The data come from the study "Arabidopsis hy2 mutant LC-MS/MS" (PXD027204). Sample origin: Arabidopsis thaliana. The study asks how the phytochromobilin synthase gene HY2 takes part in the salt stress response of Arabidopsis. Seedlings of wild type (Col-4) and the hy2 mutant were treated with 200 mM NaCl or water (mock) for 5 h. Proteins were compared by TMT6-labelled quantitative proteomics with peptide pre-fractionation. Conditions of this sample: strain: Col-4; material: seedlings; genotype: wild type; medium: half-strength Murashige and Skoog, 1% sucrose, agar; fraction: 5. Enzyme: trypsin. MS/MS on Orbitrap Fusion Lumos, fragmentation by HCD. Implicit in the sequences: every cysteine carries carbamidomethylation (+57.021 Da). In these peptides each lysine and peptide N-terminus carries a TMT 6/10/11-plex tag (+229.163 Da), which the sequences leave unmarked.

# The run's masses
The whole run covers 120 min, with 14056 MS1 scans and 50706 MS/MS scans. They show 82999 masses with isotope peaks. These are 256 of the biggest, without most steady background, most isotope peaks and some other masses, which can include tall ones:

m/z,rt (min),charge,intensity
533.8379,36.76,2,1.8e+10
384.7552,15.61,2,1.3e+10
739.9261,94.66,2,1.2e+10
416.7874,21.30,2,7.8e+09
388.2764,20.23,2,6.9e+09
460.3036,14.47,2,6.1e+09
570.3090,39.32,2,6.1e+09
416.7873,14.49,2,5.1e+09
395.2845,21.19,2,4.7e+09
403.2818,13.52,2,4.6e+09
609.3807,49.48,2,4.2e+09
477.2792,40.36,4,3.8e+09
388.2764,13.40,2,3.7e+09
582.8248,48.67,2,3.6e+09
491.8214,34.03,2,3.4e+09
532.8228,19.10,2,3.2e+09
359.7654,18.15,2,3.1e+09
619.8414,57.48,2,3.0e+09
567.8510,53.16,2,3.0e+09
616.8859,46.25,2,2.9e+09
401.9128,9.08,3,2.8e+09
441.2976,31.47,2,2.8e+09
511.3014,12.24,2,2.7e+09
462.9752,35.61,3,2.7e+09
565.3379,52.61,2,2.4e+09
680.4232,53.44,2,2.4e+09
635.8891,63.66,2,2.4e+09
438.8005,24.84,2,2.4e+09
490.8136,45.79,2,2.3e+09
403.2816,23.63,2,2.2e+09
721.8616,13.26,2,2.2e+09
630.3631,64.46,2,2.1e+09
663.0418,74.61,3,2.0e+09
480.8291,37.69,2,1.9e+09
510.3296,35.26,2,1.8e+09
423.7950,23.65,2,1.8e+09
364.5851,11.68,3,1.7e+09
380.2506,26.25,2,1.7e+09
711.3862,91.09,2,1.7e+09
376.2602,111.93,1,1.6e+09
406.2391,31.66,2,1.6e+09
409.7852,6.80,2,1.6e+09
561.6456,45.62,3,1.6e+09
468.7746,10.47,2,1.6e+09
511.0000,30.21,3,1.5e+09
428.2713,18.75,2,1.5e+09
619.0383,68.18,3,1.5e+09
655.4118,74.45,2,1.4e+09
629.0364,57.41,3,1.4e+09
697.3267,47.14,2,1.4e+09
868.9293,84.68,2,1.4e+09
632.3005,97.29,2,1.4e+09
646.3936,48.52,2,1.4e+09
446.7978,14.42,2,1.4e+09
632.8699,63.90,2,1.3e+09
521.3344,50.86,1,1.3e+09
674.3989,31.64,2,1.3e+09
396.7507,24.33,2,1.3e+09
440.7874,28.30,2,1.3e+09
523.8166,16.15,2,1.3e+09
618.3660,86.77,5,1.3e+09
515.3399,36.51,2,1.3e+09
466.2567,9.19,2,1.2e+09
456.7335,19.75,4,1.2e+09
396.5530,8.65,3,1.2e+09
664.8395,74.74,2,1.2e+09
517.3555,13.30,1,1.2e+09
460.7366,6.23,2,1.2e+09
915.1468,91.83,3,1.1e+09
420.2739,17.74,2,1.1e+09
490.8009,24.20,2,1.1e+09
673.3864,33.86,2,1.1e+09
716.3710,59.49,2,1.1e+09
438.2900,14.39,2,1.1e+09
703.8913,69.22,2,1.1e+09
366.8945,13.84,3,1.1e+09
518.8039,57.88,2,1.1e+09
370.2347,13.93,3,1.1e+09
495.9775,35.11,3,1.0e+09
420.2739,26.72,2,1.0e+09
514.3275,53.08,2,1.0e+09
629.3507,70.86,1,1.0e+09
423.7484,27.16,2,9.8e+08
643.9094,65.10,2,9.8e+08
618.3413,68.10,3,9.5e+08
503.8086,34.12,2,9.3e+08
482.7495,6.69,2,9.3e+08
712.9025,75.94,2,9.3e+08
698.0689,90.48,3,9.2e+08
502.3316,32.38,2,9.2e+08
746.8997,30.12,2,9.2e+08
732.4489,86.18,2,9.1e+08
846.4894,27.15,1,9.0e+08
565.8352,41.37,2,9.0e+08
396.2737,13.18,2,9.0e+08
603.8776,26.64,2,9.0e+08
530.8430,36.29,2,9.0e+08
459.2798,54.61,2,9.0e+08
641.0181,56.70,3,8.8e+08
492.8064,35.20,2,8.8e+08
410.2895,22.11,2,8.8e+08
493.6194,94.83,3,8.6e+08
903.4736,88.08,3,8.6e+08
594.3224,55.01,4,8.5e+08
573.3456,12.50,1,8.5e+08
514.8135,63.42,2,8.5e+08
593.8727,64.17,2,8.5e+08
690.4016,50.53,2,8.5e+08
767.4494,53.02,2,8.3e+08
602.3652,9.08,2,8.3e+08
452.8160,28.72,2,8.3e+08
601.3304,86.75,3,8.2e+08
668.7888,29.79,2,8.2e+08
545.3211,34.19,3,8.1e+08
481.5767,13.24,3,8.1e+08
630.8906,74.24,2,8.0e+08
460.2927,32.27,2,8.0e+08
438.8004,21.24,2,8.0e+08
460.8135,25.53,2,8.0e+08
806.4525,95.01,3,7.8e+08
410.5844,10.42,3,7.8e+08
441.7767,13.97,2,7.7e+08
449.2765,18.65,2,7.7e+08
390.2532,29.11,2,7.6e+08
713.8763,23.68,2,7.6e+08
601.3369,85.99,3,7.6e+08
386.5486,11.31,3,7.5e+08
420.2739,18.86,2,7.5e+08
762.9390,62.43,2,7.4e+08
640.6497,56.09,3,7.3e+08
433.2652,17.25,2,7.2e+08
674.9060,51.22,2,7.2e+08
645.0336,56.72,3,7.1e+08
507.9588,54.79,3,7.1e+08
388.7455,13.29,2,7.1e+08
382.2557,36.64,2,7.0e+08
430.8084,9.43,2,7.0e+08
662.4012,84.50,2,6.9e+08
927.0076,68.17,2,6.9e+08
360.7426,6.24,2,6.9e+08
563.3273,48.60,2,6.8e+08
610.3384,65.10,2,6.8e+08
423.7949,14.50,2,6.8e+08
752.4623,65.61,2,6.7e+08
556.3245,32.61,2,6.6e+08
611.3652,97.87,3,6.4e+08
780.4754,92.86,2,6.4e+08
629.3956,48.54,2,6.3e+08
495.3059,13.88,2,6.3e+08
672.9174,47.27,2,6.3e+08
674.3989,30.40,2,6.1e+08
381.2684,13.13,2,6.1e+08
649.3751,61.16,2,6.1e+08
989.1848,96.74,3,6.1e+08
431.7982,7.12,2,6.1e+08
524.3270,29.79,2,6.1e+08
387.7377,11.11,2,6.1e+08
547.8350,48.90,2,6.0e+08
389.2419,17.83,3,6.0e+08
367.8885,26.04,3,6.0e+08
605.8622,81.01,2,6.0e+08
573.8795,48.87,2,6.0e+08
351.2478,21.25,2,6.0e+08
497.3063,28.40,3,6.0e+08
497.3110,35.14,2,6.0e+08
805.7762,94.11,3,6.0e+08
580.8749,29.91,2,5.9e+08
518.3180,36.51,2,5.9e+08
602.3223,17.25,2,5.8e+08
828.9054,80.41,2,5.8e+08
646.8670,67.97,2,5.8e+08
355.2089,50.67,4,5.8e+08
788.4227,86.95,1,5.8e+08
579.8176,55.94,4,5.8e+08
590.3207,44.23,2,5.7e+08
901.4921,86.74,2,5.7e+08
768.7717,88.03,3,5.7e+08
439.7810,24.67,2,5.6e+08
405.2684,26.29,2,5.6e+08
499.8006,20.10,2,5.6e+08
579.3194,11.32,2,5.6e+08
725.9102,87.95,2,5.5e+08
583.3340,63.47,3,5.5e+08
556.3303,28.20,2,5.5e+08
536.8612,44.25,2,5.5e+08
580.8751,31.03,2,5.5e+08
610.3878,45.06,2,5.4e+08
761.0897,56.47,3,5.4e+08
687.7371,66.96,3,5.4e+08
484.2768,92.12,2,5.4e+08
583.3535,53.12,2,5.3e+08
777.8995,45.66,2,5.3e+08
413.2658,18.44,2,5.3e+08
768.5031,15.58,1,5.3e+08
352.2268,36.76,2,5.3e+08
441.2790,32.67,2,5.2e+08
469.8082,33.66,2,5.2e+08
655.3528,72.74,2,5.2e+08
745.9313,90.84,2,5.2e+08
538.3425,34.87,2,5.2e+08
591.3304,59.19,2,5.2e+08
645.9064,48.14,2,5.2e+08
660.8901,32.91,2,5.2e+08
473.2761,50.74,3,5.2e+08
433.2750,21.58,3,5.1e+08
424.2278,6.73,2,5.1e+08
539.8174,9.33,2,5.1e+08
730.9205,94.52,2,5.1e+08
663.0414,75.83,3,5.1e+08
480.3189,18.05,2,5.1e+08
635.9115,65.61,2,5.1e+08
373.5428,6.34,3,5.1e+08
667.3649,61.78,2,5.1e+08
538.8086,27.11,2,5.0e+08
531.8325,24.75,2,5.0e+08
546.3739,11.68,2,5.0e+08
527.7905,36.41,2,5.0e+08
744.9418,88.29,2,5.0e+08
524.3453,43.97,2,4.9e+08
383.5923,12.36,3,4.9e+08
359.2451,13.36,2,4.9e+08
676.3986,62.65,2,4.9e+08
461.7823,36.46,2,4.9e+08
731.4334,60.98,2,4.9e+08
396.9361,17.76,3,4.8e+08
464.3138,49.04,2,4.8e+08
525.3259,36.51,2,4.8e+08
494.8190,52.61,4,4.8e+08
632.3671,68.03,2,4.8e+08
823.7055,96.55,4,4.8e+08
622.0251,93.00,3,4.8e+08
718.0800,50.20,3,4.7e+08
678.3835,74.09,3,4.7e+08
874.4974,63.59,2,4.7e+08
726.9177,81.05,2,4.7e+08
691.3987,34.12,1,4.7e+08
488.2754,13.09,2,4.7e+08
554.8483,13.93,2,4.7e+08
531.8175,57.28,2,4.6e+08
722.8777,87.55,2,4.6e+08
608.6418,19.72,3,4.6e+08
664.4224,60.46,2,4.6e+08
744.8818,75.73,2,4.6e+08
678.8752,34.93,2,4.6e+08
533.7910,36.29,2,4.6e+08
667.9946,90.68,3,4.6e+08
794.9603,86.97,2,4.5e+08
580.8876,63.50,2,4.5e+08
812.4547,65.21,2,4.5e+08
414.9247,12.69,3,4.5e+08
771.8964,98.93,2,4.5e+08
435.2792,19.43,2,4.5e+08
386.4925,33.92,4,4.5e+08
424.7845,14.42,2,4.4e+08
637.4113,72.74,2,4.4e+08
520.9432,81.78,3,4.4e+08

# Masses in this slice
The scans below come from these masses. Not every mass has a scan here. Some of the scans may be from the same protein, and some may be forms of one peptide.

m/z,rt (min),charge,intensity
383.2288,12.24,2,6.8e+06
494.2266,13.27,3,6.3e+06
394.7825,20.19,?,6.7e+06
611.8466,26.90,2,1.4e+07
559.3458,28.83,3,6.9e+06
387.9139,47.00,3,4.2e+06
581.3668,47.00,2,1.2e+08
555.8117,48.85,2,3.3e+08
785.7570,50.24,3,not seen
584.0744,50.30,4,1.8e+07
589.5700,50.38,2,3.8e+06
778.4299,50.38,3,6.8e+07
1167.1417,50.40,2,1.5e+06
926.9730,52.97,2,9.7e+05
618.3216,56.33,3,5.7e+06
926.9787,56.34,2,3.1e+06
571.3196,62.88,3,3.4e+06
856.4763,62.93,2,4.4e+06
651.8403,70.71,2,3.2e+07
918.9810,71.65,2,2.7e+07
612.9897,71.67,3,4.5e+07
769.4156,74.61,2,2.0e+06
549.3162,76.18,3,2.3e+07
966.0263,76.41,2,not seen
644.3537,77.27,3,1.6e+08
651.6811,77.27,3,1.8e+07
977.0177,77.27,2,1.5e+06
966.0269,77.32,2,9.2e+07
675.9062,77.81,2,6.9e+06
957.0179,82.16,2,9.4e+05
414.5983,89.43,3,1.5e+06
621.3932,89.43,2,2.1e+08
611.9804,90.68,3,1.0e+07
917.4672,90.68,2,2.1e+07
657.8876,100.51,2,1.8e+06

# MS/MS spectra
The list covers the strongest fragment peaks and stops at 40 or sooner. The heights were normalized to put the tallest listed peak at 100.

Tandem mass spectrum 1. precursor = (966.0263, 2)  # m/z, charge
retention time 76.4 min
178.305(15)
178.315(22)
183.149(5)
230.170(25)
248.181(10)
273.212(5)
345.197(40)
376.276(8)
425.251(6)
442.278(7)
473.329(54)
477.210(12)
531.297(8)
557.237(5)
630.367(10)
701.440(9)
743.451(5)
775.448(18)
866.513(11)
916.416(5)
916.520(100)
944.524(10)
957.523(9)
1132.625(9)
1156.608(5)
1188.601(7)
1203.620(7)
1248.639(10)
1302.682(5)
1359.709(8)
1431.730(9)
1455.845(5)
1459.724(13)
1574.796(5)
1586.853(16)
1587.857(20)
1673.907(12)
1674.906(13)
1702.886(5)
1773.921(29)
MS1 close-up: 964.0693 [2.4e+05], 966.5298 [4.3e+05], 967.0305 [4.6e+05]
Top hit: DSVVLSGGPDYAVPLGR - confident, 99%
Marked peaks: 230.170 is whole tag, 345.197 is b1, 425.251 is y4-NH3, 442.278 is y4, 531.297 is b3, 630.367 is b4, 743.451 is b5, 775.448 is y7, 944.524 is b8, 1156.608 is b10, 1188.601 is y12

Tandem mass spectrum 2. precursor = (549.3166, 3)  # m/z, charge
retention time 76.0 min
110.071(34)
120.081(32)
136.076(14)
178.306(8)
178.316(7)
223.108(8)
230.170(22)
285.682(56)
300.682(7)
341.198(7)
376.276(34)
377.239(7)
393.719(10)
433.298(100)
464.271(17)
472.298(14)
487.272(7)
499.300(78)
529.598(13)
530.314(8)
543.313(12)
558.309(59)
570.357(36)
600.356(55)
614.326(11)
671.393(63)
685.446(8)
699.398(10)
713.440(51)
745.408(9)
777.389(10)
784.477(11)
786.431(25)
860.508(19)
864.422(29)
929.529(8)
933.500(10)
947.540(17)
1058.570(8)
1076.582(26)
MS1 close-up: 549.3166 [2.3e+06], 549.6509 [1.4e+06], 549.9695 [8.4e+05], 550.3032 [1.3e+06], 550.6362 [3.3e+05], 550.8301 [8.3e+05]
Top hit: LEQLFSEHGK - confident, 99%
Marked peaks: 110.071 is immonium H, 120.081 is immonium F, 230.170 is whole tag, 285.682 is y3++, 341.198 is y4-H2O++, 376.276 is y1, 393.719 is y5++, 433.298 is y2, 472.298 is b2, 543.313 is precursor-H2O+++, 570.357 is y3, 600.356 is b3, 685.446 is a4, 699.398 is y4, 713.440 is b4, 786.431 is y5, 860.508 is b5, 929.529 is b6-H2O, 933.500 is y6, 947.540 is b6, 1058.570 is b7-H2O, 1076.582 is b7
Looks chimeric with: EAGALLSYDPNLR/3 at m/z 549.97, with 487.272 is b3, 499.300 is y4, 558.309 is b4, 614.326 is y5, 671.393 is b5, 777.389 is y6, 784.477 is b6, 864.422 is y7

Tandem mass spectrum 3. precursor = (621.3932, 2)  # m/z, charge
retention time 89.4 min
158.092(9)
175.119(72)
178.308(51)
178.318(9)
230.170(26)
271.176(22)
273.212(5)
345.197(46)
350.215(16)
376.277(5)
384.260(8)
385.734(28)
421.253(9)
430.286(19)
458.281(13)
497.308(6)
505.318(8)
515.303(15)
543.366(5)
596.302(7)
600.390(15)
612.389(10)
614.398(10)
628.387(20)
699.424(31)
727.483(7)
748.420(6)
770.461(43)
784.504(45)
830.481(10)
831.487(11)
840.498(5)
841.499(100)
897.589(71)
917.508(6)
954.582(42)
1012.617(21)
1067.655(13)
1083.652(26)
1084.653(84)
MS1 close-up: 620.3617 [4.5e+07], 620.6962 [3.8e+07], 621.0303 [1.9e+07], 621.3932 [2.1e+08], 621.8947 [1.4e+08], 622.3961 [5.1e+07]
Top hit: DIGLAAAILR - confident, 99%
Marked peaks: 158.092 is y1-NH3, 175.119 is y1, 230.170 is whole tag, 271.176 is y2-NH3, 345.197 is b1, 384.260 is y3-NH3, 430.286 is a2, 458.281 is b2, 515.303 is b3, 543.366 is y5, 600.390 is a4, 612.389 is precursor-H2O++, 614.398 is y6, 628.387 is b4, 699.424 is b5, 727.483 is y7, 770.461 is b6, 784.504 is y8, 841.499 is b7, 897.589 is y9, 954.582 is b8

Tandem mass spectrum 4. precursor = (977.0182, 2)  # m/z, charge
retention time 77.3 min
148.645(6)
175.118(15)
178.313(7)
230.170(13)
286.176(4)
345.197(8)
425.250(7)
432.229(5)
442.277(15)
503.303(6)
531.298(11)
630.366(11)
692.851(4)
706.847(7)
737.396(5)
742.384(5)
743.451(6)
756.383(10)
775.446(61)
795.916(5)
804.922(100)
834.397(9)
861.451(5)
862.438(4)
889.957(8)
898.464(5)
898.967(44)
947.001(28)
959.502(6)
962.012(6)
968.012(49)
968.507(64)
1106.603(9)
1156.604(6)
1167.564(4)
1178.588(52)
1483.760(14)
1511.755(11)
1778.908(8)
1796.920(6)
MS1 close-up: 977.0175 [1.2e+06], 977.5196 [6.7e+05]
Compared with scan 1, this peptide measures about 21.98 Da heavier. Shared peaks include scan 1's b1, b3, b4, b5, y4 and y7. Moved by the same mass: that scan's b10 to 1178.588.
Top hit: DSVVLSGGPDYAVPLGR plus a sodium ion in place of a proton (+21.982 Da), site not determined - fairly confident, 90%
Marked peaks: 175.118 is y1, 230.170 is whole tag, 286.176 is internal SVV, 345.197 is b1, 425.250 is y4-NH3, 432.229 is b2, 442.277 is y4, 503.303 is a3, 531.298 is b3, 630.366 is b4, 743.451 is b5, 775.446 is y7, 795.916 is y16-H2O++, 804.922 is y16++, 968.012 is precursor-H2O++, 968.507 is precursor-NH3++, 1178.588 is b10, 1483.760 is a13, 1511.755 is b13, 1778.908 is b16

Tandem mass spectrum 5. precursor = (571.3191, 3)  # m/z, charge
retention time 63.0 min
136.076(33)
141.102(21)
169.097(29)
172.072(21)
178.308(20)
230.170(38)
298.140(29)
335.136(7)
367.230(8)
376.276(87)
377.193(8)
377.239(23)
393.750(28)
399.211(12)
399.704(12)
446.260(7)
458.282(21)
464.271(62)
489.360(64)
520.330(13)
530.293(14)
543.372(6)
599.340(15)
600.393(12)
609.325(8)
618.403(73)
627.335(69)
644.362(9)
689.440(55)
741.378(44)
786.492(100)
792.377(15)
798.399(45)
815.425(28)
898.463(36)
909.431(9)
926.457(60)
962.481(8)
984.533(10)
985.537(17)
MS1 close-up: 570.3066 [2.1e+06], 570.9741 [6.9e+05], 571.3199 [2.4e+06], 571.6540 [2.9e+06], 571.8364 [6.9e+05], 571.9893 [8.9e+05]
Top hit: FSYNGQPAEIK - confident, 99%
Marked peaks: 136.076 is immonium Y, 141.102 is internal PA-CO, 169.097 is internal PA, 172.072 is internal NG, 230.170 is whole tag, 298.140 is internal PAE, 335.136 is internal YNG, 376.276 is y1, 377.239 is b1, 393.750 is y5++, 446.260 is b2-H2O, 464.271 is b2, 489.360 is y2, 599.340 is a3, 600.393 is y3-H2O, 609.325 is b3-H2O, 618.403 is y3, 627.335 is b3, 689.440 is y4, 741.378 is b4, 786.492 is y5, 798.399 is b5, 898.463 is a6, 909.431 is b6-NH3, 926.457 is b6

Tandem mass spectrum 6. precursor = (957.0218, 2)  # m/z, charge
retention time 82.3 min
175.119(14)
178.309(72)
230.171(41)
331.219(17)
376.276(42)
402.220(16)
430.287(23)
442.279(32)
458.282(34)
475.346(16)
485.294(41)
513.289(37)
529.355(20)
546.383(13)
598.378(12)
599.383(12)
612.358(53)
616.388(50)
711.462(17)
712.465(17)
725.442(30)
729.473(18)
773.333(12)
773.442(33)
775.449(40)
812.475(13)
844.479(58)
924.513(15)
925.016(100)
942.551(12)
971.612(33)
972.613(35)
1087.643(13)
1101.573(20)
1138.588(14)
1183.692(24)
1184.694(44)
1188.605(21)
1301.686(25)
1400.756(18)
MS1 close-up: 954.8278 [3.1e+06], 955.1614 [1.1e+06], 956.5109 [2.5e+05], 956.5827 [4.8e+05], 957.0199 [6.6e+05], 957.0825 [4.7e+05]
Top hit: D(-h2o)SVVLSGGPDYAVPLGR - doubtful, 25% or DS(-h2o)VVLSGGPDYAVPLGR - doubtful, 15% or something else - tentative, 60%
Positional isomers that this scan does not fully resolve.
Marked peaks under the best match: 175.119 is y1, 230.171 is whole tag, 442.279 is y4, 485.294 is a3, 513.289 is b3, 612.358 is b4, 725.442 is b5, 775.449 is y7, 812.475 is b6, 1101.573 is y11, 1138.588 is b10, 1188.605 is y12, 1301.686 is y13, 1400.756 is y14

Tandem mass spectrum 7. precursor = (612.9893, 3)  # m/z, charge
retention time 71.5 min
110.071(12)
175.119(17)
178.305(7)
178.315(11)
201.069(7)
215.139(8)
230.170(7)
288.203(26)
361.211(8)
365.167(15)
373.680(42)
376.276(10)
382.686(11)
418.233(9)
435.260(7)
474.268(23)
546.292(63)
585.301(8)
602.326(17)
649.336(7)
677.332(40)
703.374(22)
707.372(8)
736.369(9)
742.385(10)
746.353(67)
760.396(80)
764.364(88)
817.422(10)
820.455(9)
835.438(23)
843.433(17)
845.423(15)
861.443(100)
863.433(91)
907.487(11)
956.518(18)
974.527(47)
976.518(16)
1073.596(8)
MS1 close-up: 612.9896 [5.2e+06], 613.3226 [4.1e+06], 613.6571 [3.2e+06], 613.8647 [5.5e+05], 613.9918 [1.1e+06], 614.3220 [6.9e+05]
Top hit: MGQMSVLTGTQGEIR - confident, 99%
Marked peaks: 175.119 is y1, 215.139 is internal LT, 230.170 is whole tag, 288.203 is y2, 361.211 is b1, 418.233 is b2, 474.268 is y4, 546.292 is b3, 585.301 is y5-NH3, 602.326 is y5, 649.336 is a4, 677.332 is b4, 703.374 is y6, 736.369 is a5, 742.385 is y7-H2O, 746.353 is b5-H2O, 760.396 is y7, 764.364 is b5, 835.438 is a6, 843.433 is y8-H2O, 845.423 is b6-H2O, 861.443 is y8, 863.433 is b6, 956.518 is y9-H2O, 974.527 is y9, 976.518 is b7, 1073.596 is y10

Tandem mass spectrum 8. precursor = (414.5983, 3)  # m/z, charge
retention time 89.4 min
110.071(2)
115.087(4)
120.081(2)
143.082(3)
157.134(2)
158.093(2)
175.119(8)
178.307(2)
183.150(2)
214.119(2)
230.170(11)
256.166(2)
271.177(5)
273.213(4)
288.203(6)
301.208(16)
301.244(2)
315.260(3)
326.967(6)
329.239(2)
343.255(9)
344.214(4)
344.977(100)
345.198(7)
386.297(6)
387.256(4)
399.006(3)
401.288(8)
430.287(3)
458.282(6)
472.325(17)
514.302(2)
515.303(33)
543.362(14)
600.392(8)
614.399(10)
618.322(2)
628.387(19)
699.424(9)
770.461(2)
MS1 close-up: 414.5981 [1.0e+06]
Same neutral mass as scan 3, at another charge and at about the same time. The peaks in common include scan 3's b2, b3, b4, b5, b6, y1, y5 and y6.
Top hit: DIGLAAAILR - confident, 99%
Marked peaks: 115.087 is internal AA-CO, 143.082 is internal AA, 158.093 is y1-NH3, 175.119 is y1, 214.119 is internal AAA, 230.170 is whole tag, 256.166 is internal LAA, 271.177 is y2-NH3, 288.203 is y2, 345.198 is b1, 401.288 is y3, 430.287 is a2, 458.282 is b2, 472.325 is y4, 515.303 is b3, 543.362 is y5, 600.392 is a4, 614.399 is y6, 628.387 is b4, 699.424 is b5, 770.461 is b6

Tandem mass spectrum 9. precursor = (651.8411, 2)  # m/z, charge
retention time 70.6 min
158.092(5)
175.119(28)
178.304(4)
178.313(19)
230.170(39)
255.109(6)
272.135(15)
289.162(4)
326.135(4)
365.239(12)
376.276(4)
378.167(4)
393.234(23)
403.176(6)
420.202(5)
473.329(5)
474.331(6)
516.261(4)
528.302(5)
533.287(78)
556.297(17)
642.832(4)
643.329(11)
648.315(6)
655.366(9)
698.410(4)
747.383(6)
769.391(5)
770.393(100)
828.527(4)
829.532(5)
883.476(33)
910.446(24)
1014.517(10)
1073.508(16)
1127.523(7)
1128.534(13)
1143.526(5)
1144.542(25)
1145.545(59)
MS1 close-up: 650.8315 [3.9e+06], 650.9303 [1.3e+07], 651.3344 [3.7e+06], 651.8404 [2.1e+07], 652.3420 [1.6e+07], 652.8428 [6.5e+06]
Top hit: YYVDLMNR - confident, 99%
Marked peaks: 158.092 is y1-NH3, 175.119 is y1, 230.170 is whole tag, 272.135 is y2-NH3, 289.162 is y2, 365.239 is a1, 378.167 is internal YVD, 393.234 is b1, 403.176 is y3-NH3, 420.202 is y3, 516.261 is y4-NH3, 528.302 is a2, 533.287 is y4, 556.297 is b2, 642.832 is precursor-H2O++, 643.329 is precursor-NH3++, 648.315 is y5, 655.366 is b3, 747.383 is y6, 770.393 is b4, 883.476 is b5, 910.446 is y7, 1014.517 is b6

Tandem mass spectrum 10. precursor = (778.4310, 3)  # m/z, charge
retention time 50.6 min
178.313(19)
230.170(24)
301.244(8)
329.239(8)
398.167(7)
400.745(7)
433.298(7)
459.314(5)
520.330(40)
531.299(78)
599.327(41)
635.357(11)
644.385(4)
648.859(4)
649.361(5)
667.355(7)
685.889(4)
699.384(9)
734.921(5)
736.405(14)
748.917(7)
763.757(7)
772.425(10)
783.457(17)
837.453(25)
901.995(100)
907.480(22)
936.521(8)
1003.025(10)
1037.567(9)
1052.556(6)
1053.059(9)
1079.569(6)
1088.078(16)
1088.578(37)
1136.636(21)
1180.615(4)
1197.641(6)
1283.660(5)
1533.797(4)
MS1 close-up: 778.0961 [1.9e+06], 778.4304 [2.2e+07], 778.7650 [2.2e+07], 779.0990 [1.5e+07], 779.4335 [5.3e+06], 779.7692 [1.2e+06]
Top hit: VSDIRPGQDVTVTTDSGK - confident, 99%
Marked peaks: 230.170 is whole tag, 301.244 is a1, 329.239 is b1, 398.167 is internal PGQD, 400.745 is b5++, 433.298 is y2, 520.330 is y3, 531.299 is b3, 599.327 is b9++, 635.357 is y4, 644.385 is b4, 648.859 is b10++, 649.361 is b10++ iso1, 699.384 is b11++, 736.405 is y5, 748.917 is b12++, 772.425 is precursor-H2O+++, 783.457 is b5-NH3, 837.453 is y6, 901.995 is y15++, 907.480 is b15++, 936.521 is y7, 1003.025 is y17++, 1037.567 is y8, 1136.636 is y9, 1180.615 is b9-NH3, 1197.641 is b9, 1533.797 is y13

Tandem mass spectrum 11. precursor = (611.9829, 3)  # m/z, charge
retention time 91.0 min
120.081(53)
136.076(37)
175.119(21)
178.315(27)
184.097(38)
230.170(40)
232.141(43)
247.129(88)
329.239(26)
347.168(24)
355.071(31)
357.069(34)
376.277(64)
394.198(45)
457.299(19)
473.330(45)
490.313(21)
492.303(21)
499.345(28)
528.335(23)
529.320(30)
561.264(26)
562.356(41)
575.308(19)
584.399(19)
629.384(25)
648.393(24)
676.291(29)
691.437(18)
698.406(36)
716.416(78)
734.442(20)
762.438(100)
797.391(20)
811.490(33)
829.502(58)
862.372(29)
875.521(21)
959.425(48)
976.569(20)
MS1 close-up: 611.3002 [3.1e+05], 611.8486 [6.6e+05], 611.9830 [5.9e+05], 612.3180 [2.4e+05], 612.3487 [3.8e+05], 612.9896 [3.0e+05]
Top hit: VYVGNLPWDVDN(deam)GR - confident, 99%
Marked peaks: 136.076 is immonium Y, 175.119 is y1, 230.170 is whole tag, 232.141 is y2, 329.239 is b1, 347.168 is y3, 492.303 is b2, 561.264 is y5, 648.393 is b4, 676.291 is y6, 734.442 is a5, 762.438 is b5, 862.372 is y7, 875.521 is b6, 959.425 is y8

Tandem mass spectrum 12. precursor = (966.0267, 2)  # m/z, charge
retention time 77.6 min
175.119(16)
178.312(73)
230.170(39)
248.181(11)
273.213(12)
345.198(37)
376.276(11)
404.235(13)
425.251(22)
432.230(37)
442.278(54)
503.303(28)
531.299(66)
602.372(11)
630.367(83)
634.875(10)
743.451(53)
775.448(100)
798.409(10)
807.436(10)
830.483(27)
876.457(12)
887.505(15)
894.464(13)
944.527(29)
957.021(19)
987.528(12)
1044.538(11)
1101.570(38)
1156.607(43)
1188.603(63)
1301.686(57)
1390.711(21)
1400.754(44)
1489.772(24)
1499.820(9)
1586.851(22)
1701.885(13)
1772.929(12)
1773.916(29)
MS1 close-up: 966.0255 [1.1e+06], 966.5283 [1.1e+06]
Same precursor as scan 1. Recurring here: scan 1's b3, b4, b5, b8, b10, y4, y7 and y12.
Top hit: DSVVLSGGPDYAVPLGR - confident, 99%
Marked peaks: 175.119 is y1, 230.170 is whole tag, 345.198 is b1, 404.235 is a2, 425.251 is y4-NH3, 432.230 is b2, 442.278 is y4, 503.303 is a3, 531.299 is b3, 602.372 is a4, 630.367 is b4, 743.451 is b5, 775.448 is y7, 830.483 is b6, 887.505 is b7, 944.527 is b8, 957.021 is precursor-H2O++, 987.528 is y9, 1101.570 is y11, 1156.607 is b10, 1188.603 is y12, 1301.686 is y13, 1390.711 is b12, 1400.754 is y14, 1489.772 is b13, 1499.820 is y15

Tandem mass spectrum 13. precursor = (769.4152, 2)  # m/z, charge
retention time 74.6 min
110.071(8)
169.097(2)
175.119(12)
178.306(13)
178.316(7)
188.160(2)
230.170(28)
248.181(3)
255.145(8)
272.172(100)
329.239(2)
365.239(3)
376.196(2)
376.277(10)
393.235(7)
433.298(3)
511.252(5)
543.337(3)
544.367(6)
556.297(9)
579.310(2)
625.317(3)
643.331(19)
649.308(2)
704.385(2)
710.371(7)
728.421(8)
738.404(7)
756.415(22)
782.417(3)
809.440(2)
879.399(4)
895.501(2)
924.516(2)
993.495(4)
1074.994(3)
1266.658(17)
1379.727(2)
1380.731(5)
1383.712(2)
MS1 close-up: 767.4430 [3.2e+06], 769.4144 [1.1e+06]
Top hit: YYSLPALNDPR - confident, 99%
Marked peaks: 169.097 is internal PA, 175.119 is y1, 230.170 is whole tag, 255.145 is y2-NH3, 272.172 is y2, 365.239 is a1, 393.235 is b1, 511.252 is internal PALND, 556.297 is b2, 625.317 is b3-H2O, 643.331 is b3, 728.421 is a4, 738.404 is b4-H2O, 756.415 is b4, 782.417 is y7, 895.501 is y8, 1266.658 is b9

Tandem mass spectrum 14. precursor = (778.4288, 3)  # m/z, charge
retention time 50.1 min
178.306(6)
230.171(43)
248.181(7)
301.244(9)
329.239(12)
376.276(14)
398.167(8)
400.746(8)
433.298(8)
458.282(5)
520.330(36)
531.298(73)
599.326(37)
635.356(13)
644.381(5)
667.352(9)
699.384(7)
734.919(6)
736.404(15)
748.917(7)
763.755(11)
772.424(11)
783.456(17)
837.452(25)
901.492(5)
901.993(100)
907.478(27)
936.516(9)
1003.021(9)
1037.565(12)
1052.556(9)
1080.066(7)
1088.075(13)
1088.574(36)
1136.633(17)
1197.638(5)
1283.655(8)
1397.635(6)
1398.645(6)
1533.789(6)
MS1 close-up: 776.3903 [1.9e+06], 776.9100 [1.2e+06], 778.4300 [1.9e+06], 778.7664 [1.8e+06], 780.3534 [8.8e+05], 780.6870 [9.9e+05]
The same precursor as scan 10. The peaks in common include scan 10's y5, y6, y7, y8, y9, y13, y15++ and y17++.
Top hit: VSDIRPGQDVTVTTDSGK - confident, 99%
Marked peaks: 230.171 is whole tag, 301.244 is a1, 329.239 is b1, 376.276 is y1, 398.167 is internal PGQD, 400.746 is b5++, 433.298 is y2, 520.330 is y3, 531.298 is b3, 599.326 is b9++, 635.356 is y4, 644.381 is b4, 699.384 is b11++, 736.404 is y5, 748.917 is b12++, 772.424 is precursor-H2O+++, 783.456 is b5-NH3, 837.452 is y6, 901.993 is y15++, 907.478 is b15++, 936.516 is y7, 1003.021 is y17++, 1037.565 is y8, 1136.633 is y9, 1197.638 is b9, 1533.789 is y13

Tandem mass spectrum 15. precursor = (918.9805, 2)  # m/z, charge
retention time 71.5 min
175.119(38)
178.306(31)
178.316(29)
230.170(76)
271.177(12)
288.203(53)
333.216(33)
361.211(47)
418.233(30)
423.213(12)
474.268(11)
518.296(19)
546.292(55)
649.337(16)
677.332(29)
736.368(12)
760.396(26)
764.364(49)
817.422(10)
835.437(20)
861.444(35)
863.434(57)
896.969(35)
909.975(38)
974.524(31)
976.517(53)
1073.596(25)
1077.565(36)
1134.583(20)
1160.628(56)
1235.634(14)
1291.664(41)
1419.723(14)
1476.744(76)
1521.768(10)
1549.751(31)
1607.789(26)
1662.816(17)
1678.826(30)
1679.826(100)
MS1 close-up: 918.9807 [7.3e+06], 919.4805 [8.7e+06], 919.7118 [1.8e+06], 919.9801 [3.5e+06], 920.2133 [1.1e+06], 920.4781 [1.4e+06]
Same neutral mass as scan 7, in a different charge state and at about the same time. Recurring here: scan 7's b7, y1, y2, y4, y7, y8, y9 and y10.
Top hit: MGQMSVLTGTQGEIR - confident, 99%
Marked peaks: 175.119 is y1, 230.170 is whole tag, 271.177 is y2-NH3, 288.203 is y2, 333.216 is a1, 361.211 is b1, 418.233 is b2, 474.268 is y4, 518.296 is a3, 546.292 is b3, 649.337 is a4, 677.332 is b4, 736.368 is a5, 760.396 is y7, 764.364 is b5, 835.437 is a6, 861.444 is y8, 863.434 is b6, 909.975 is precursor-H2O++, 974.524 is y9, 976.517 is b7, 1073.596 is y10, 1077.565 is b8, 1134.583 is b9, 1160.628 is y11, 1235.634 is b10, 1291.664 is y12, 1419.723 is y13, 1476.744 is y14, 1521.768 is a13, 1549.751 is b13

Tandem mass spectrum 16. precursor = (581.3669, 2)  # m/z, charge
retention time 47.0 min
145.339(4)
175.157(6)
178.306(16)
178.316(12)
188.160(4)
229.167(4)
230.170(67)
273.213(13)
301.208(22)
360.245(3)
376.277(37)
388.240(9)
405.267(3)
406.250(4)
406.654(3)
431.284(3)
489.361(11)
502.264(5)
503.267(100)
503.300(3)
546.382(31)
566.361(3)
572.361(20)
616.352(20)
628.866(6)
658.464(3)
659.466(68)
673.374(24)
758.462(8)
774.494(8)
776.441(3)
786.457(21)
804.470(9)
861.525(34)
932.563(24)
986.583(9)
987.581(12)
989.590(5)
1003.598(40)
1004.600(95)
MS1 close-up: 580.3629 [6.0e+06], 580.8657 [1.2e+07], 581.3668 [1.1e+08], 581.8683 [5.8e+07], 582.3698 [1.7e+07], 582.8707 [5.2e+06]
Top hit: ASDLGLK - confident, 99%
Marked peaks: 230.170 is whole tag, 273.213 is a1, 301.208 is b1, 360.245 is a2, 376.277 is y1, 388.240 is b2, 489.361 is y2, 503.267 is b3, 546.382 is y3, 572.361 is precursor-H2O++, 616.352 is b4, 659.466 is y4, 673.374 is b5, 758.462 is a6, 774.494 is y5, 786.457 is b6, 861.525 is y6

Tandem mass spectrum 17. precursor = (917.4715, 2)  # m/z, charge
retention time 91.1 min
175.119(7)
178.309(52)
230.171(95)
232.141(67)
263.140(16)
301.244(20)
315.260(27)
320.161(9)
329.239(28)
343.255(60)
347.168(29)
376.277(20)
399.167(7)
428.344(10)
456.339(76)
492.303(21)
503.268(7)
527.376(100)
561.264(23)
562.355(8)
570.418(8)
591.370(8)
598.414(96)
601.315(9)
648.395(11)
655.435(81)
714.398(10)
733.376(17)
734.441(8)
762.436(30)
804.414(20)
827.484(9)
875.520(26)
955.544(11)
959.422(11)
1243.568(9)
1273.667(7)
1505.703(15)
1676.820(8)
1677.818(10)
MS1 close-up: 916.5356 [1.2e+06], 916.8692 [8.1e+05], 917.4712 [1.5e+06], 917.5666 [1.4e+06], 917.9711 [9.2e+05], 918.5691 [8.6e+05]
Same neutral mass as scan 11, in a different charge state and at about the same time. Shared peaks include scan 11's b4, b5, b6, y1, y2, y3, y5 and y8.
Top hit: VYVGNLPWDVDN(deam)GR - confident, 99%
Marked peaks: 175.119 is y1, 230.171 is whole tag, 232.141 is y2, 301.244 is a1, 320.161 is internal YVG, 329.239 is b1, 347.168 is y3, 399.167 is internal PWD, 492.303 is b2, 561.264 is y5, 591.370 is b3, 648.395 is b4, 734.441 is a5, 762.436 is b5, 875.520 is b6, 955.544 is b7-NH3, 959.422 is y8, 1243.568 is y11, 1505.703 is y13

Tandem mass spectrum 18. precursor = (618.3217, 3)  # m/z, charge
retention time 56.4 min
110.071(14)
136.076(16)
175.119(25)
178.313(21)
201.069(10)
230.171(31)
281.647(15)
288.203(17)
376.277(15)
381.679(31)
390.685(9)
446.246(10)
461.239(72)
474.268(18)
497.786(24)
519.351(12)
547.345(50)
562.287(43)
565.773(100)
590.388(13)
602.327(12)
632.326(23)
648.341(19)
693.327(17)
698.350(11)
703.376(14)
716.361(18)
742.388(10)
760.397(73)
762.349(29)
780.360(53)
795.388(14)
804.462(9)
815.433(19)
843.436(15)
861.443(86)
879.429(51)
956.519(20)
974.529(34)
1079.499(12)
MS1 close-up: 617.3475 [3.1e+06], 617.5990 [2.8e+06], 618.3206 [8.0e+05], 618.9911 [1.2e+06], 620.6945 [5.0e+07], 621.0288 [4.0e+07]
Relative to scan 15, this peptide measures about 16.00 Da heavier. The peaks in common include scan 15's y1, y2, y4, y7, y8 and y9. Shifted by that mass: scan 15's b3 to 562.287, b4 to 693.327, b5 to 780.360, b6 to 879.429.
Top hit: M(ox)GQMSVLTGTQGEIR - confident, 99%
Marked peaks: 175.119 is y1, 230.171 is whole tag, 288.203 is y2, 474.268 is y4, 562.287 is b3, 602.327 is y5, 693.327 is b4, 703.376 is y6, 716.361 is b5-CH4SO, 742.388 is y7-H2O, 760.397 is y7, 762.349 is b5-H2O, 780.360 is b5, 815.433 is b6-CH4SO, 843.436 is y8-H2O, 861.443 is y8, 879.429 is b6, 956.519 is y9-H2O, 974.529 is y9

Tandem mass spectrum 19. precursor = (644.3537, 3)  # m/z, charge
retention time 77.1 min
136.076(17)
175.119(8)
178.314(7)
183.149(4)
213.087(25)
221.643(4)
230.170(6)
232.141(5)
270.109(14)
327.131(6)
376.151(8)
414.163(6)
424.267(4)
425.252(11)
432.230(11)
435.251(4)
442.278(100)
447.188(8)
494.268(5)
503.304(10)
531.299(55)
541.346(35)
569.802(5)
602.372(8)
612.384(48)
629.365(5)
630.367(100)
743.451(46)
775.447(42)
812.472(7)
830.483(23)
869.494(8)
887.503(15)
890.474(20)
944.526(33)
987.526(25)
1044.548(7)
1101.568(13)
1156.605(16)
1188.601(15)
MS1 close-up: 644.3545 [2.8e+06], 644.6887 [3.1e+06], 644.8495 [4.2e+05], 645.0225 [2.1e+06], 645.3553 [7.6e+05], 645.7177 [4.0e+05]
The same neutral mass as scan 12, in a different charge state. The peaks in common include scan 12's b8, b10, y1, y4, y7, y9, y11 and y12.
Top hit: DSVVLSGGPDYAVPLGR - confident, 99%
Marked peaks: 136.076 is immonium Y, 175.119 is y1, 213.087 is internal PD, 221.643 is y4++, 230.170 is whole tag, 232.141 is y2, 270.109 is internal GPD, 327.131 is internal GGPD, 376.151 is internal PDY, 424.267 is y4-H2O, 425.252 is y4-NH3, 432.230 is b2, 442.278 is y4, 447.188 is internal PDYA, 494.268 is y9++, 503.304 is a3, 531.299 is b3, 541.346 is y5, 602.372 is a4, 612.384 is y6, 630.367 is b4, 743.451 is b5, 775.447 is y7, 812.472 is b6-H2O, 830.483 is b6, 869.494 is b7-H2O, 887.503 is b7, 890.474 is y8, 944.526 is b8, 987.526 is y9, 1044.548 is y10, 1101.568 is y11, 1156.605 is b10, 1188.601 is y12

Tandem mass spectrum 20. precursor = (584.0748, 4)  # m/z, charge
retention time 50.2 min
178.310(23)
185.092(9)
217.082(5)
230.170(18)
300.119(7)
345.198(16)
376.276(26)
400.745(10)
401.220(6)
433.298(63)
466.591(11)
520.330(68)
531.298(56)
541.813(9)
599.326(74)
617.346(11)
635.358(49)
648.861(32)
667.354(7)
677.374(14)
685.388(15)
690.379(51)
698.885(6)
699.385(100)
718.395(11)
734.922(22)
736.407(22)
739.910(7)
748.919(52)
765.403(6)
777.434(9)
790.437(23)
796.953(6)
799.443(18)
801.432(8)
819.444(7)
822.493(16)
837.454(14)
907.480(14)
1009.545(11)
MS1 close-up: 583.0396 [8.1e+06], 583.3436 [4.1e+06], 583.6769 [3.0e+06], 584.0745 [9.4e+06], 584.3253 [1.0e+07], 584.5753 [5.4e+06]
The same neutral mass as scan 10, at another charge and at about the same time. Shared peaks include scan 10's b11++, b12++, b15++, y2, y3, y4, y5 and y6.
Top hit: VSDIRPGQDVTVTTDSGK - confident, 99%
Marked peaks: 217.082 is internal TD, 230.170 is whole tag, 376.276 is y1, 400.745 is b5++, 433.298 is y2, 520.330 is y3, 531.298 is b3, 541.813 is b8++, 599.326 is b9++, 617.346 is y4-H2O, 635.358 is y4, 648.861 is b10++, 690.379 is b11-H2O++, 699.385 is b11++, 718.395 is y5-H2O, 736.407 is y5, 739.910 is b12-H2O++, 748.919 is b12++, 790.437 is b13-H2O++, 799.443 is b13++, 819.444 is y6-H2O, 837.454 is y6, 907.480 is b15++

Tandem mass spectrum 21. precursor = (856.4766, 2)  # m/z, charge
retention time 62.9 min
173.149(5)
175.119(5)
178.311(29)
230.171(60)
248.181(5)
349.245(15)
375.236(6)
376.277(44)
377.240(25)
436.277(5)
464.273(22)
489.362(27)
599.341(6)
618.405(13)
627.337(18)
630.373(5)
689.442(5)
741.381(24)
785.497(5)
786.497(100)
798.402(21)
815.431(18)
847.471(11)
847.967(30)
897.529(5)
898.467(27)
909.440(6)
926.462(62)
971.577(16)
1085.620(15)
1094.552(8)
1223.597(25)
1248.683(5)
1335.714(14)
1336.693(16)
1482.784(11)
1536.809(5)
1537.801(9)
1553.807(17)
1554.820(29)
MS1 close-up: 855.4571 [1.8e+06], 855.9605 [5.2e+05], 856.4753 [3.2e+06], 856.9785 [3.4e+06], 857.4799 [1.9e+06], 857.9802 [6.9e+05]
The same neutral mass as scan 5, at another charge and at about the same time. Shared peaks include that scan's b4, b5, b6, y1, y2, y3, y4 and y5.
Top hit: FSYNGQPAEIK - confident, 99%
Marked peaks: 230.171 is whole tag, 349.245 is a1, 376.277 is y1, 377.240 is b1, 436.277 is a2, 464.273 is b2, 489.362 is y2, 599.341 is a3, 618.405 is y3, 627.337 is b3, 689.442 is y4, 741.381 is b4, 786.497 is y5, 798.402 is b5, 847.471 is precursor-H2O++, 847.967 is precursor-NH3++, 897.529 is y6-NH3, 898.467 is a6, 909.440 is b6-NH3, 926.462 is b6, 971.577 is y7, 1085.620 is y8, 1094.552 is b8, 1223.597 is b9, 1248.683 is y9, 1335.714 is y10

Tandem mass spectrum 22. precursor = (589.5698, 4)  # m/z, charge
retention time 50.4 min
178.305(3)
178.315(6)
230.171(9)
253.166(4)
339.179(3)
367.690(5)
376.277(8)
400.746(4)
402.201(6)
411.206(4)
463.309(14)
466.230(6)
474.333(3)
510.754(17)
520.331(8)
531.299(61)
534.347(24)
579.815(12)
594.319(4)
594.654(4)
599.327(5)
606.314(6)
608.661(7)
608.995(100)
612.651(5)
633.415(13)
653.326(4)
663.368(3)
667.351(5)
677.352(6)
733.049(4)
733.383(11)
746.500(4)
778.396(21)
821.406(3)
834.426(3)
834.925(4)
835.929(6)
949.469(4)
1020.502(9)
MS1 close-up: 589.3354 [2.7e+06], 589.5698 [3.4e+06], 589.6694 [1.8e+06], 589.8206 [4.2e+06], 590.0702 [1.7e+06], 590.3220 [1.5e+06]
Top hit: VSDIRPGQDVTVTTDSGK plus a sodium ion in place of a proton (+21.982 Da), site not determined - tentative, 40% or something else - tentative, 60%
Marked peaks: 230.171 is whole tag, 376.277 is y1, 400.746 is b5++, 520.331 is y3, 531.299 is b3, 579.815 is y9++, 599.327 is b9++, 608.995 is y15+++, 778.396 is y13++

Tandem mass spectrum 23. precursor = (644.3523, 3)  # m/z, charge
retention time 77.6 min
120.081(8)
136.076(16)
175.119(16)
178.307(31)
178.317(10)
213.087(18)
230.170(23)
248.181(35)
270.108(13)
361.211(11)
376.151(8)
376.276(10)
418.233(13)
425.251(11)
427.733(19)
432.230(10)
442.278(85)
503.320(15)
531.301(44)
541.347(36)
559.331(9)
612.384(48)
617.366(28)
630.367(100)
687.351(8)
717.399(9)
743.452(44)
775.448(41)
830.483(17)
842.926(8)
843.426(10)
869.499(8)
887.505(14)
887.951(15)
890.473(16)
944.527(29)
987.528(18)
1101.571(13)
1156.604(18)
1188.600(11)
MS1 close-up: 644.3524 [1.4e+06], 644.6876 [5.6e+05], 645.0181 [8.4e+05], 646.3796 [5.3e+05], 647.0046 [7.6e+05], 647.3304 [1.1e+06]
Same neutral mass as scan 1, at another charge. Shared peaks include that scan's b3, b4, b5, b8, b10, y4, y7 and y12.
Top hit: DSVVLSGGPDYAVPLGR - confident, 99%
Marked peaks: 136.076 is immonium Y, 175.119 is y1, 213.087 is internal PD, 230.170 is whole tag, 270.108 is internal GPD, 376.151 is internal PDY, 425.251 is y4-NH3, 432.230 is b2, 442.278 is y4, 531.301 is b3, 541.347 is y5, 612.384 is y6, 630.367 is b4, 743.452 is b5, 775.448 is y7, 830.483 is b6, 869.499 is b7-H2O, 887.505 is b7, 890.473 is y8, 944.527 is b8, 987.528 is y9, 1101.571 is y11, 1156.604 is b10, 1188.600 is y12

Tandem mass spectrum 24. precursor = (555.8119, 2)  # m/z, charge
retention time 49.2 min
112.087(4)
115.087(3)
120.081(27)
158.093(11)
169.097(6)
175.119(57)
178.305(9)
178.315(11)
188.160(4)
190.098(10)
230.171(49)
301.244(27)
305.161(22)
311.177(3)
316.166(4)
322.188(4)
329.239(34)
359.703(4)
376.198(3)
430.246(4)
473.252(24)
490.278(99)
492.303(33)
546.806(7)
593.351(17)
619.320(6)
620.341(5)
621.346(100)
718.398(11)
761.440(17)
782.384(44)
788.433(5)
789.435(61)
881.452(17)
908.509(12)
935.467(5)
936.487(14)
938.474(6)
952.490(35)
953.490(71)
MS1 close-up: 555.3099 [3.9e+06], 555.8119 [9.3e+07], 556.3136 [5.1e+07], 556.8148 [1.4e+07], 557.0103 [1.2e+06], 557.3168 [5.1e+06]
Top hit: VYEPAFR - confident, 99%
Marked peaks: 112.087 is immonium R-NH3, 120.081 is immonium F, 158.093 is y1-NH3, 169.097 is internal PA, 175.119 is y1, 230.171 is whole tag, 301.244 is a1, 305.161 is y2-NH3, 316.166 is internal PAF, 322.188 is y2, 329.239 is b1, 376.198 is y3-NH3, 473.252 is y4-NH3, 490.278 is y4, 492.303 is b2, 546.806 is precursor-H2O++, 593.351 is a3, 619.320 is y5, 621.346 is b3, 718.398 is b4, 761.440 is a5, 782.384 is y6, 789.435 is b5

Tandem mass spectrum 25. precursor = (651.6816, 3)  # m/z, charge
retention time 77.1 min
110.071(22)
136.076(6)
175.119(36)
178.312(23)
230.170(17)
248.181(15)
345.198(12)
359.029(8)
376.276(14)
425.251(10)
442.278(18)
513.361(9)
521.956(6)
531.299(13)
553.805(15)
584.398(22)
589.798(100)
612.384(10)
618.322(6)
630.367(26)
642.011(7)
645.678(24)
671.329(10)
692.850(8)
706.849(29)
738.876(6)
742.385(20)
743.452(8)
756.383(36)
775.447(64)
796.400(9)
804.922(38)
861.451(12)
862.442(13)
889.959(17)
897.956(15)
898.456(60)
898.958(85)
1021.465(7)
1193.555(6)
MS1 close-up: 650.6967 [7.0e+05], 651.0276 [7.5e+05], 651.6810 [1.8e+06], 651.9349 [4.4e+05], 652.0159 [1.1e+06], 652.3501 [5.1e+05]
Same neutral mass as scan 4, in a different charge state and at about the same time. Shared peaks include that scan's b1, b3, b4, b5, y1, y4, y7 and y16++.
Top hit: DSVVLSGGPDYAVPLGR with a sodium ion in place of a proton (+21.982 Da); the site is not settled - fairly confident, 90%
Marked peaks: 136.076 is immonium Y, 175.119 is y1, 230.170 is whole tag, 345.198 is b1, 425.251 is y4-NH3, 442.278 is y4, 531.299 is b3, 612.384 is y6, 630.367 is b4, 645.678 is precursor-H2O+++, 743.452 is b5, 775.447 is y7, 804.922 is y16++, 1193.555 is y12-NH3

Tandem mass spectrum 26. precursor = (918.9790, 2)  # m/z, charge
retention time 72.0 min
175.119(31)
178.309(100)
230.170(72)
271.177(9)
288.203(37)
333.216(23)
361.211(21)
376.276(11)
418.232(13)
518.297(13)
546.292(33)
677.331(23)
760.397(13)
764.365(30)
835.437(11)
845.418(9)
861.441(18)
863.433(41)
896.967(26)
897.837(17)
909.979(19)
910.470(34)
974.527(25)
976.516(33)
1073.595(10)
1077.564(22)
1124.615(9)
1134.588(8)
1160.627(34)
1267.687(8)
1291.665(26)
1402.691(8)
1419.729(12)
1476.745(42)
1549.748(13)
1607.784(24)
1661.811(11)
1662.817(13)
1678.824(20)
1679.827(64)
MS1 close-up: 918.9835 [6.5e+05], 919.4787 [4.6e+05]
Same neutral mass as scan 7, in a different charge state. Recurring here: scan 7's b6, b7, y1, y2, y7, y8, y9 and y10.
Top hit: MGQMSVLTGTQGEIR - confident, 99%
Marked peaks: 175.119 is y1, 230.170 is whole tag, 271.177 is y2-NH3, 288.203 is y2, 333.216 is a1, 361.211 is b1, 418.232 is b2, 518.297 is a3, 546.292 is b3, 677.331 is b4, 760.397 is y7, 764.365 is b5, 835.437 is a6, 845.418 is b6-H2O, 861.441 is y8, 863.433 is b6, 909.979 is precursor-H2O++, 910.470 is precursor-NH3++, 974.527 is y9, 976.516 is b7, 1073.595 is y10, 1077.564 is b8, 1134.588 is b9, 1160.627 is y11, 1291.665 is y12, 1402.691 is b12-H2O, 1419.729 is y13, 1476.745 is y14, 1549.748 is b13

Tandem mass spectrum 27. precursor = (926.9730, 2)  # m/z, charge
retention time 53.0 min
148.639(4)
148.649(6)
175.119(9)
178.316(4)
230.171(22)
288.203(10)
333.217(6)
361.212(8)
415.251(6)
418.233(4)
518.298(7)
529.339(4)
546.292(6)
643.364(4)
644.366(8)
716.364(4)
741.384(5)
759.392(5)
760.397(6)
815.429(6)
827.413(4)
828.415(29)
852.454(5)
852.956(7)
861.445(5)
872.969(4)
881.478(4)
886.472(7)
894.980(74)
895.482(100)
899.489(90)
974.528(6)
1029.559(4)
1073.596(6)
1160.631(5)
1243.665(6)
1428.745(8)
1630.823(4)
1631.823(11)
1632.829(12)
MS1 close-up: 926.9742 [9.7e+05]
The same neutral mass as scan 18, in a different charge state, but 3 min earlier. A modification may sit on another residue here, which would move the fragments between the two sites. Shared peaks include scan 18's y1, y2, y7, y8 and y9.
Top hit: MGQM(ox)SVLTGTQGEIR - fairly confident, 90%
Marked peaks: 175.119 is y1, 230.171 is whole tag, 288.203 is y2, 333.217 is a1, 361.212 is b1, 418.233 is b2, 518.298 is a3, 546.292 is b3, 716.364 is b5-CH4SO, 760.397 is y7, 815.429 is b6-CH4SO, 861.445 is y8, 894.980 is precursor-CH4SO++, 895.482 is precursor-CH4SO++ iso1, 974.528 is y9, 1029.559 is b8-CH4SO, 1073.596 is y10, 1160.631 is y11, 1243.665 is y12-CH4SO, 1428.745 is y14-CH4SO

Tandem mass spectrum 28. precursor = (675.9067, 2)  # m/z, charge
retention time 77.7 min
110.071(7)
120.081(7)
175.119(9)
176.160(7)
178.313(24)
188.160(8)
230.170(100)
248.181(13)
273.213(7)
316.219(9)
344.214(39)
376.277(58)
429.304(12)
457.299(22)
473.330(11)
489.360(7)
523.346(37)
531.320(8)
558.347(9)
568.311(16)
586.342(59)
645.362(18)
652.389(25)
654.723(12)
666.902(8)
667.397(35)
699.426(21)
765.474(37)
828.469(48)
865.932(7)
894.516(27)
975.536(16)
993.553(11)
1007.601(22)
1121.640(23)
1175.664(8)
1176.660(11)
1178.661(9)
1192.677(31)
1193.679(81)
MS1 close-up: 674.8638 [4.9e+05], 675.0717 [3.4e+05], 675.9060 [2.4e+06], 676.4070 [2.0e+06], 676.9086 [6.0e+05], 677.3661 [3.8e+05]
Top hit: NLELEFK - confident, 99%
Marked peaks: 120.081 is immonium F, 230.170 is whole tag, 316.219 is a1, 344.214 is b1, 376.277 is y1, 429.304 is a2, 457.299 is b2, 523.346 is y2, 558.347 is a3, 586.342 is b3, 652.389 is y3, 666.902 is precursor-H2O++, 667.397 is precursor-NH3++, 699.426 is b4, 765.474 is y4, 828.469 is b5, 894.516 is y5, 975.536 is b6, 1007.601 is y6

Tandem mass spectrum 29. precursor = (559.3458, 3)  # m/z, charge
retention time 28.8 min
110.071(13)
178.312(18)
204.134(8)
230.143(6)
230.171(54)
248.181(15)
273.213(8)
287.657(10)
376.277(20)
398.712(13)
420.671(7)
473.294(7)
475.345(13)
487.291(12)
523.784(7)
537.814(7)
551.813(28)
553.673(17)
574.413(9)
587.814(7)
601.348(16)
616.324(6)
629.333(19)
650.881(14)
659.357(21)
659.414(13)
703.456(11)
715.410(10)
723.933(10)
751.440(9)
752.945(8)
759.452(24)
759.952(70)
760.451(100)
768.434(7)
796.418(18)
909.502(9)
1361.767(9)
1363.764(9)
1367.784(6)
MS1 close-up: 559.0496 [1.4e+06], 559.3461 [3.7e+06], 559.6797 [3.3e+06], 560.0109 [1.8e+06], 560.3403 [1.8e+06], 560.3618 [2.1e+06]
Top hit: EKQEEVVK - confident, 99%
Marked peaks: 230.171 is whole tag, 376.277 is y1, 475.345 is y2, 487.291 is b4++, 551.813 is b5++, 553.673 is precursor-NH3+++, 574.413 is y3, 601.348 is b6++, 650.881 is b7++, 659.414 is y7++, 703.456 is y4

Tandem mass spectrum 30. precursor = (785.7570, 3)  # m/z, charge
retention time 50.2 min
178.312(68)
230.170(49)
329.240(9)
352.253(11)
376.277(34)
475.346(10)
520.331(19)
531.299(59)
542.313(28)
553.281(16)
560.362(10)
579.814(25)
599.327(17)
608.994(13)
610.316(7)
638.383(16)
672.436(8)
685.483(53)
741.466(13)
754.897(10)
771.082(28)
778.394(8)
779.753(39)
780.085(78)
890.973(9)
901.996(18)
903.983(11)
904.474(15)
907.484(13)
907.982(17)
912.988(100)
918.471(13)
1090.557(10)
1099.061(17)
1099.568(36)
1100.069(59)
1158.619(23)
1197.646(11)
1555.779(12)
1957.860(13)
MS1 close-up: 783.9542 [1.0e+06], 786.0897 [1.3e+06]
Top hit: VSDIRPGQDVTVTTDSGK with a sodium ion in place of a proton (+21.982 Da) (unlocalised) - tentative, 40% or something else - tentative, 60%
Marked peaks: 230.170 is whole tag, 329.240 is b1, 376.277 is y1, 520.331 is y3, 531.299 is b3, 579.814 is y9++, 599.327 is b9++, 608.994 is y15+++, 778.394 is y13++, 779.753 is precursor-H2O+++, 780.085 is precursor-NH3+++, 903.983 is y15-H2O++, 904.474 is y15-NH3++, 912.988 is y15++, 918.471 is b15++, 1158.619 is y9, 1197.646 is b9, 1555.779 is y13

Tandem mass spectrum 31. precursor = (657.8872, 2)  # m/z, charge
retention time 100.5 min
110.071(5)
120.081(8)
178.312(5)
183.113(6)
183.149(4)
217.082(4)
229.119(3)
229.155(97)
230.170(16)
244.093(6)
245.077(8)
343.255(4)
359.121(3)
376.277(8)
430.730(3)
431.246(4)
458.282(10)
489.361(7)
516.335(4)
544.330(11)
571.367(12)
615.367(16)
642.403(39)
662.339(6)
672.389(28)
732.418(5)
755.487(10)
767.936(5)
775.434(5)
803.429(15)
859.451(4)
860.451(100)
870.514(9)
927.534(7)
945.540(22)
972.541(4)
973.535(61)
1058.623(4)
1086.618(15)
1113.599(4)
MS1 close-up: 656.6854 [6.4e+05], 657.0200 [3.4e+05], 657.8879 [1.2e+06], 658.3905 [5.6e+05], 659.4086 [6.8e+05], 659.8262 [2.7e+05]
Top hit: SNLAGMGIIPL - confident, 99%
Marked peaks: 229.155 is y2, 230.170 is whole tag, 431.246 is b2, 516.335 is a3, 544.330 is b3, 615.367 is b4, 672.389 is b5, 775.434 is a6, 803.429 is b6, 860.451 is b7, 945.540 is a8, 973.535 is b8, 1058.623 is a9, 1086.618 is b9

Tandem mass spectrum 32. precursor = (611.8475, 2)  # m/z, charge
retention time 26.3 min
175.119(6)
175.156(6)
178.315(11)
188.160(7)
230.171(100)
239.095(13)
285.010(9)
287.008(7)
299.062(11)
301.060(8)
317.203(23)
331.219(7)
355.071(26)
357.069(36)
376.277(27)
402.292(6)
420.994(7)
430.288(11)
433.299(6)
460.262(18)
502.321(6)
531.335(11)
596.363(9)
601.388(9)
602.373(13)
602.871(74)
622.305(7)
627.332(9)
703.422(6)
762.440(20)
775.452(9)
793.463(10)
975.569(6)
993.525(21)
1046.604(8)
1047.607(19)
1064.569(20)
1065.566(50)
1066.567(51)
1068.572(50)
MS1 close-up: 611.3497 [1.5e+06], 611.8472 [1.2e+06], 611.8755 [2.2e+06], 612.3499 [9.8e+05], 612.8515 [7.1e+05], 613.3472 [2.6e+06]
Top hit: PGGGEYGK - tentative, 60% or something else - tentative, 40%
Marked peaks: 230.171 is whole tag, 376.277 is y1, 433.299 is y2, 596.363 is y3, 627.332 is b5

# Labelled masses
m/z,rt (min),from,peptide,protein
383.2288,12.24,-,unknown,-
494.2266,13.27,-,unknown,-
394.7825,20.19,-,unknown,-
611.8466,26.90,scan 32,PGGGEYGK (uncertain),"ACO2, if the peptide is right"
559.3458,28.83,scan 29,EKQEEVVK,ACO2
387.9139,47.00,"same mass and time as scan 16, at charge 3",ASDLGLK,ACO2
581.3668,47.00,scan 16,ASDLGLK,ACO2
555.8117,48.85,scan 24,VYEPAFR,CP31A
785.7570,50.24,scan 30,VSDIRPGQDVTVTTDSGK with a sodium ion in place of a proton (+21.982 Da) (unlocalised) (only a guess),"ACO2, if the peptide is right"
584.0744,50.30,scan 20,VSDIRPGQDVTVTTDSGK,ACO2
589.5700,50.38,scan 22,"VSDIRPGQDVTVTTDSGK plus a sodium ion in place of a proton (+21.982 Da), site not determined (only a guess)","ACO2, if the peptide is right"
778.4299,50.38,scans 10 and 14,VSDIRPGQDVTVTTDSGK,ACO2
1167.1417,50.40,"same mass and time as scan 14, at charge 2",VSDIRPGQDVTVTTDSGK,ACO2
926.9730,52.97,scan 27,MGQM(ox)SVLTGTQGEIR,PER12
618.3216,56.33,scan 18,M(ox)GQMSVLTGTQGEIR,PER12
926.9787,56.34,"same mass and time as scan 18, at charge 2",M(ox)GQMSVLTGTQGEIR,PER12
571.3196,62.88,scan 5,FSYNGQPAEIK,ACO2
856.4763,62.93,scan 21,FSYNGQPAEIK,ACO2
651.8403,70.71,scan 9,YYVDLMNR,PER12
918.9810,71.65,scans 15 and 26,MGQMSVLTGTQGEIR,PER12
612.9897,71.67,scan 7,MGQMSVLTGTQGEIR,PER12
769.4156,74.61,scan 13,YYSLPALNDPR,ACO2 (or a close relative)
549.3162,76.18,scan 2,LEQLFSEHGK,CP31A
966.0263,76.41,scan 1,DSVVLSGGPDYAVPLGR,PER12
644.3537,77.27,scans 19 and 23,DSVVLSGGPDYAVPLGR,PER12
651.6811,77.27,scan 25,"DSVVLSGGPDYAVPLGR, carrying a sodium ion in place of a proton (+21.982 Da) at an undetermined site",PER12
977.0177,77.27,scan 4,"DSVVLSGGPDYAVPLGR, carrying a sodium ion in place of a proton (+21.982 Da) at an undetermined site",PER12
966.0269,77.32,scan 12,DSVVLSGGPDYAVPLGR,PER12
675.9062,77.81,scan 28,NLELEFK,ACO2
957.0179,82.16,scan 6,D(-h2o)SVVLSGGPDYAVPLGR (only a guess),"PER12, if the peptide is right"
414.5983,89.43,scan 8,DIGLAAAILR,PER12
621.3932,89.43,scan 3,DIGLAAAILR,PER12
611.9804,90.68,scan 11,VYVGNLPWDVDN(deam)GR,CP31A
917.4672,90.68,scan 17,VYVGNLPWDVDN(deam)GR,CP31A
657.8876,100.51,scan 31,SNLAGMGIIPL,ACO2

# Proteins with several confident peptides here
- Scans 1, 3, 4, 7, 8, 9, 12, 15, 18, 19, 23, 25, 26 and 27: 4 peptides of Peroxidase 12 (PER12, Q96520). These scans cover residues 71-80, 150-166, 270-277 and 318-332 of its 358 residues. Scan 6 may belong here too.
- Scans 2, 11, 17 and 24: 3 peptides of 31 kDa ribonucleoprotein, chloroplastic (CP31A, Q04836). These scans cover residues 239-269 of its 329 residues.
- Scans 5, 10, 13, 14, 16, 20, 21, 28, 29 and 31: 7 peptides of Aconitate hydratase 2, mitochondrial (ACO2, Q94A28). These scans cover residues 122-132, 243-249, 508-526, 557-563, 908-918 and 945-962 of its 995 residues. 1 of the peptides could also come from a close relative. Scans 22, 30 and 32 may belong here too.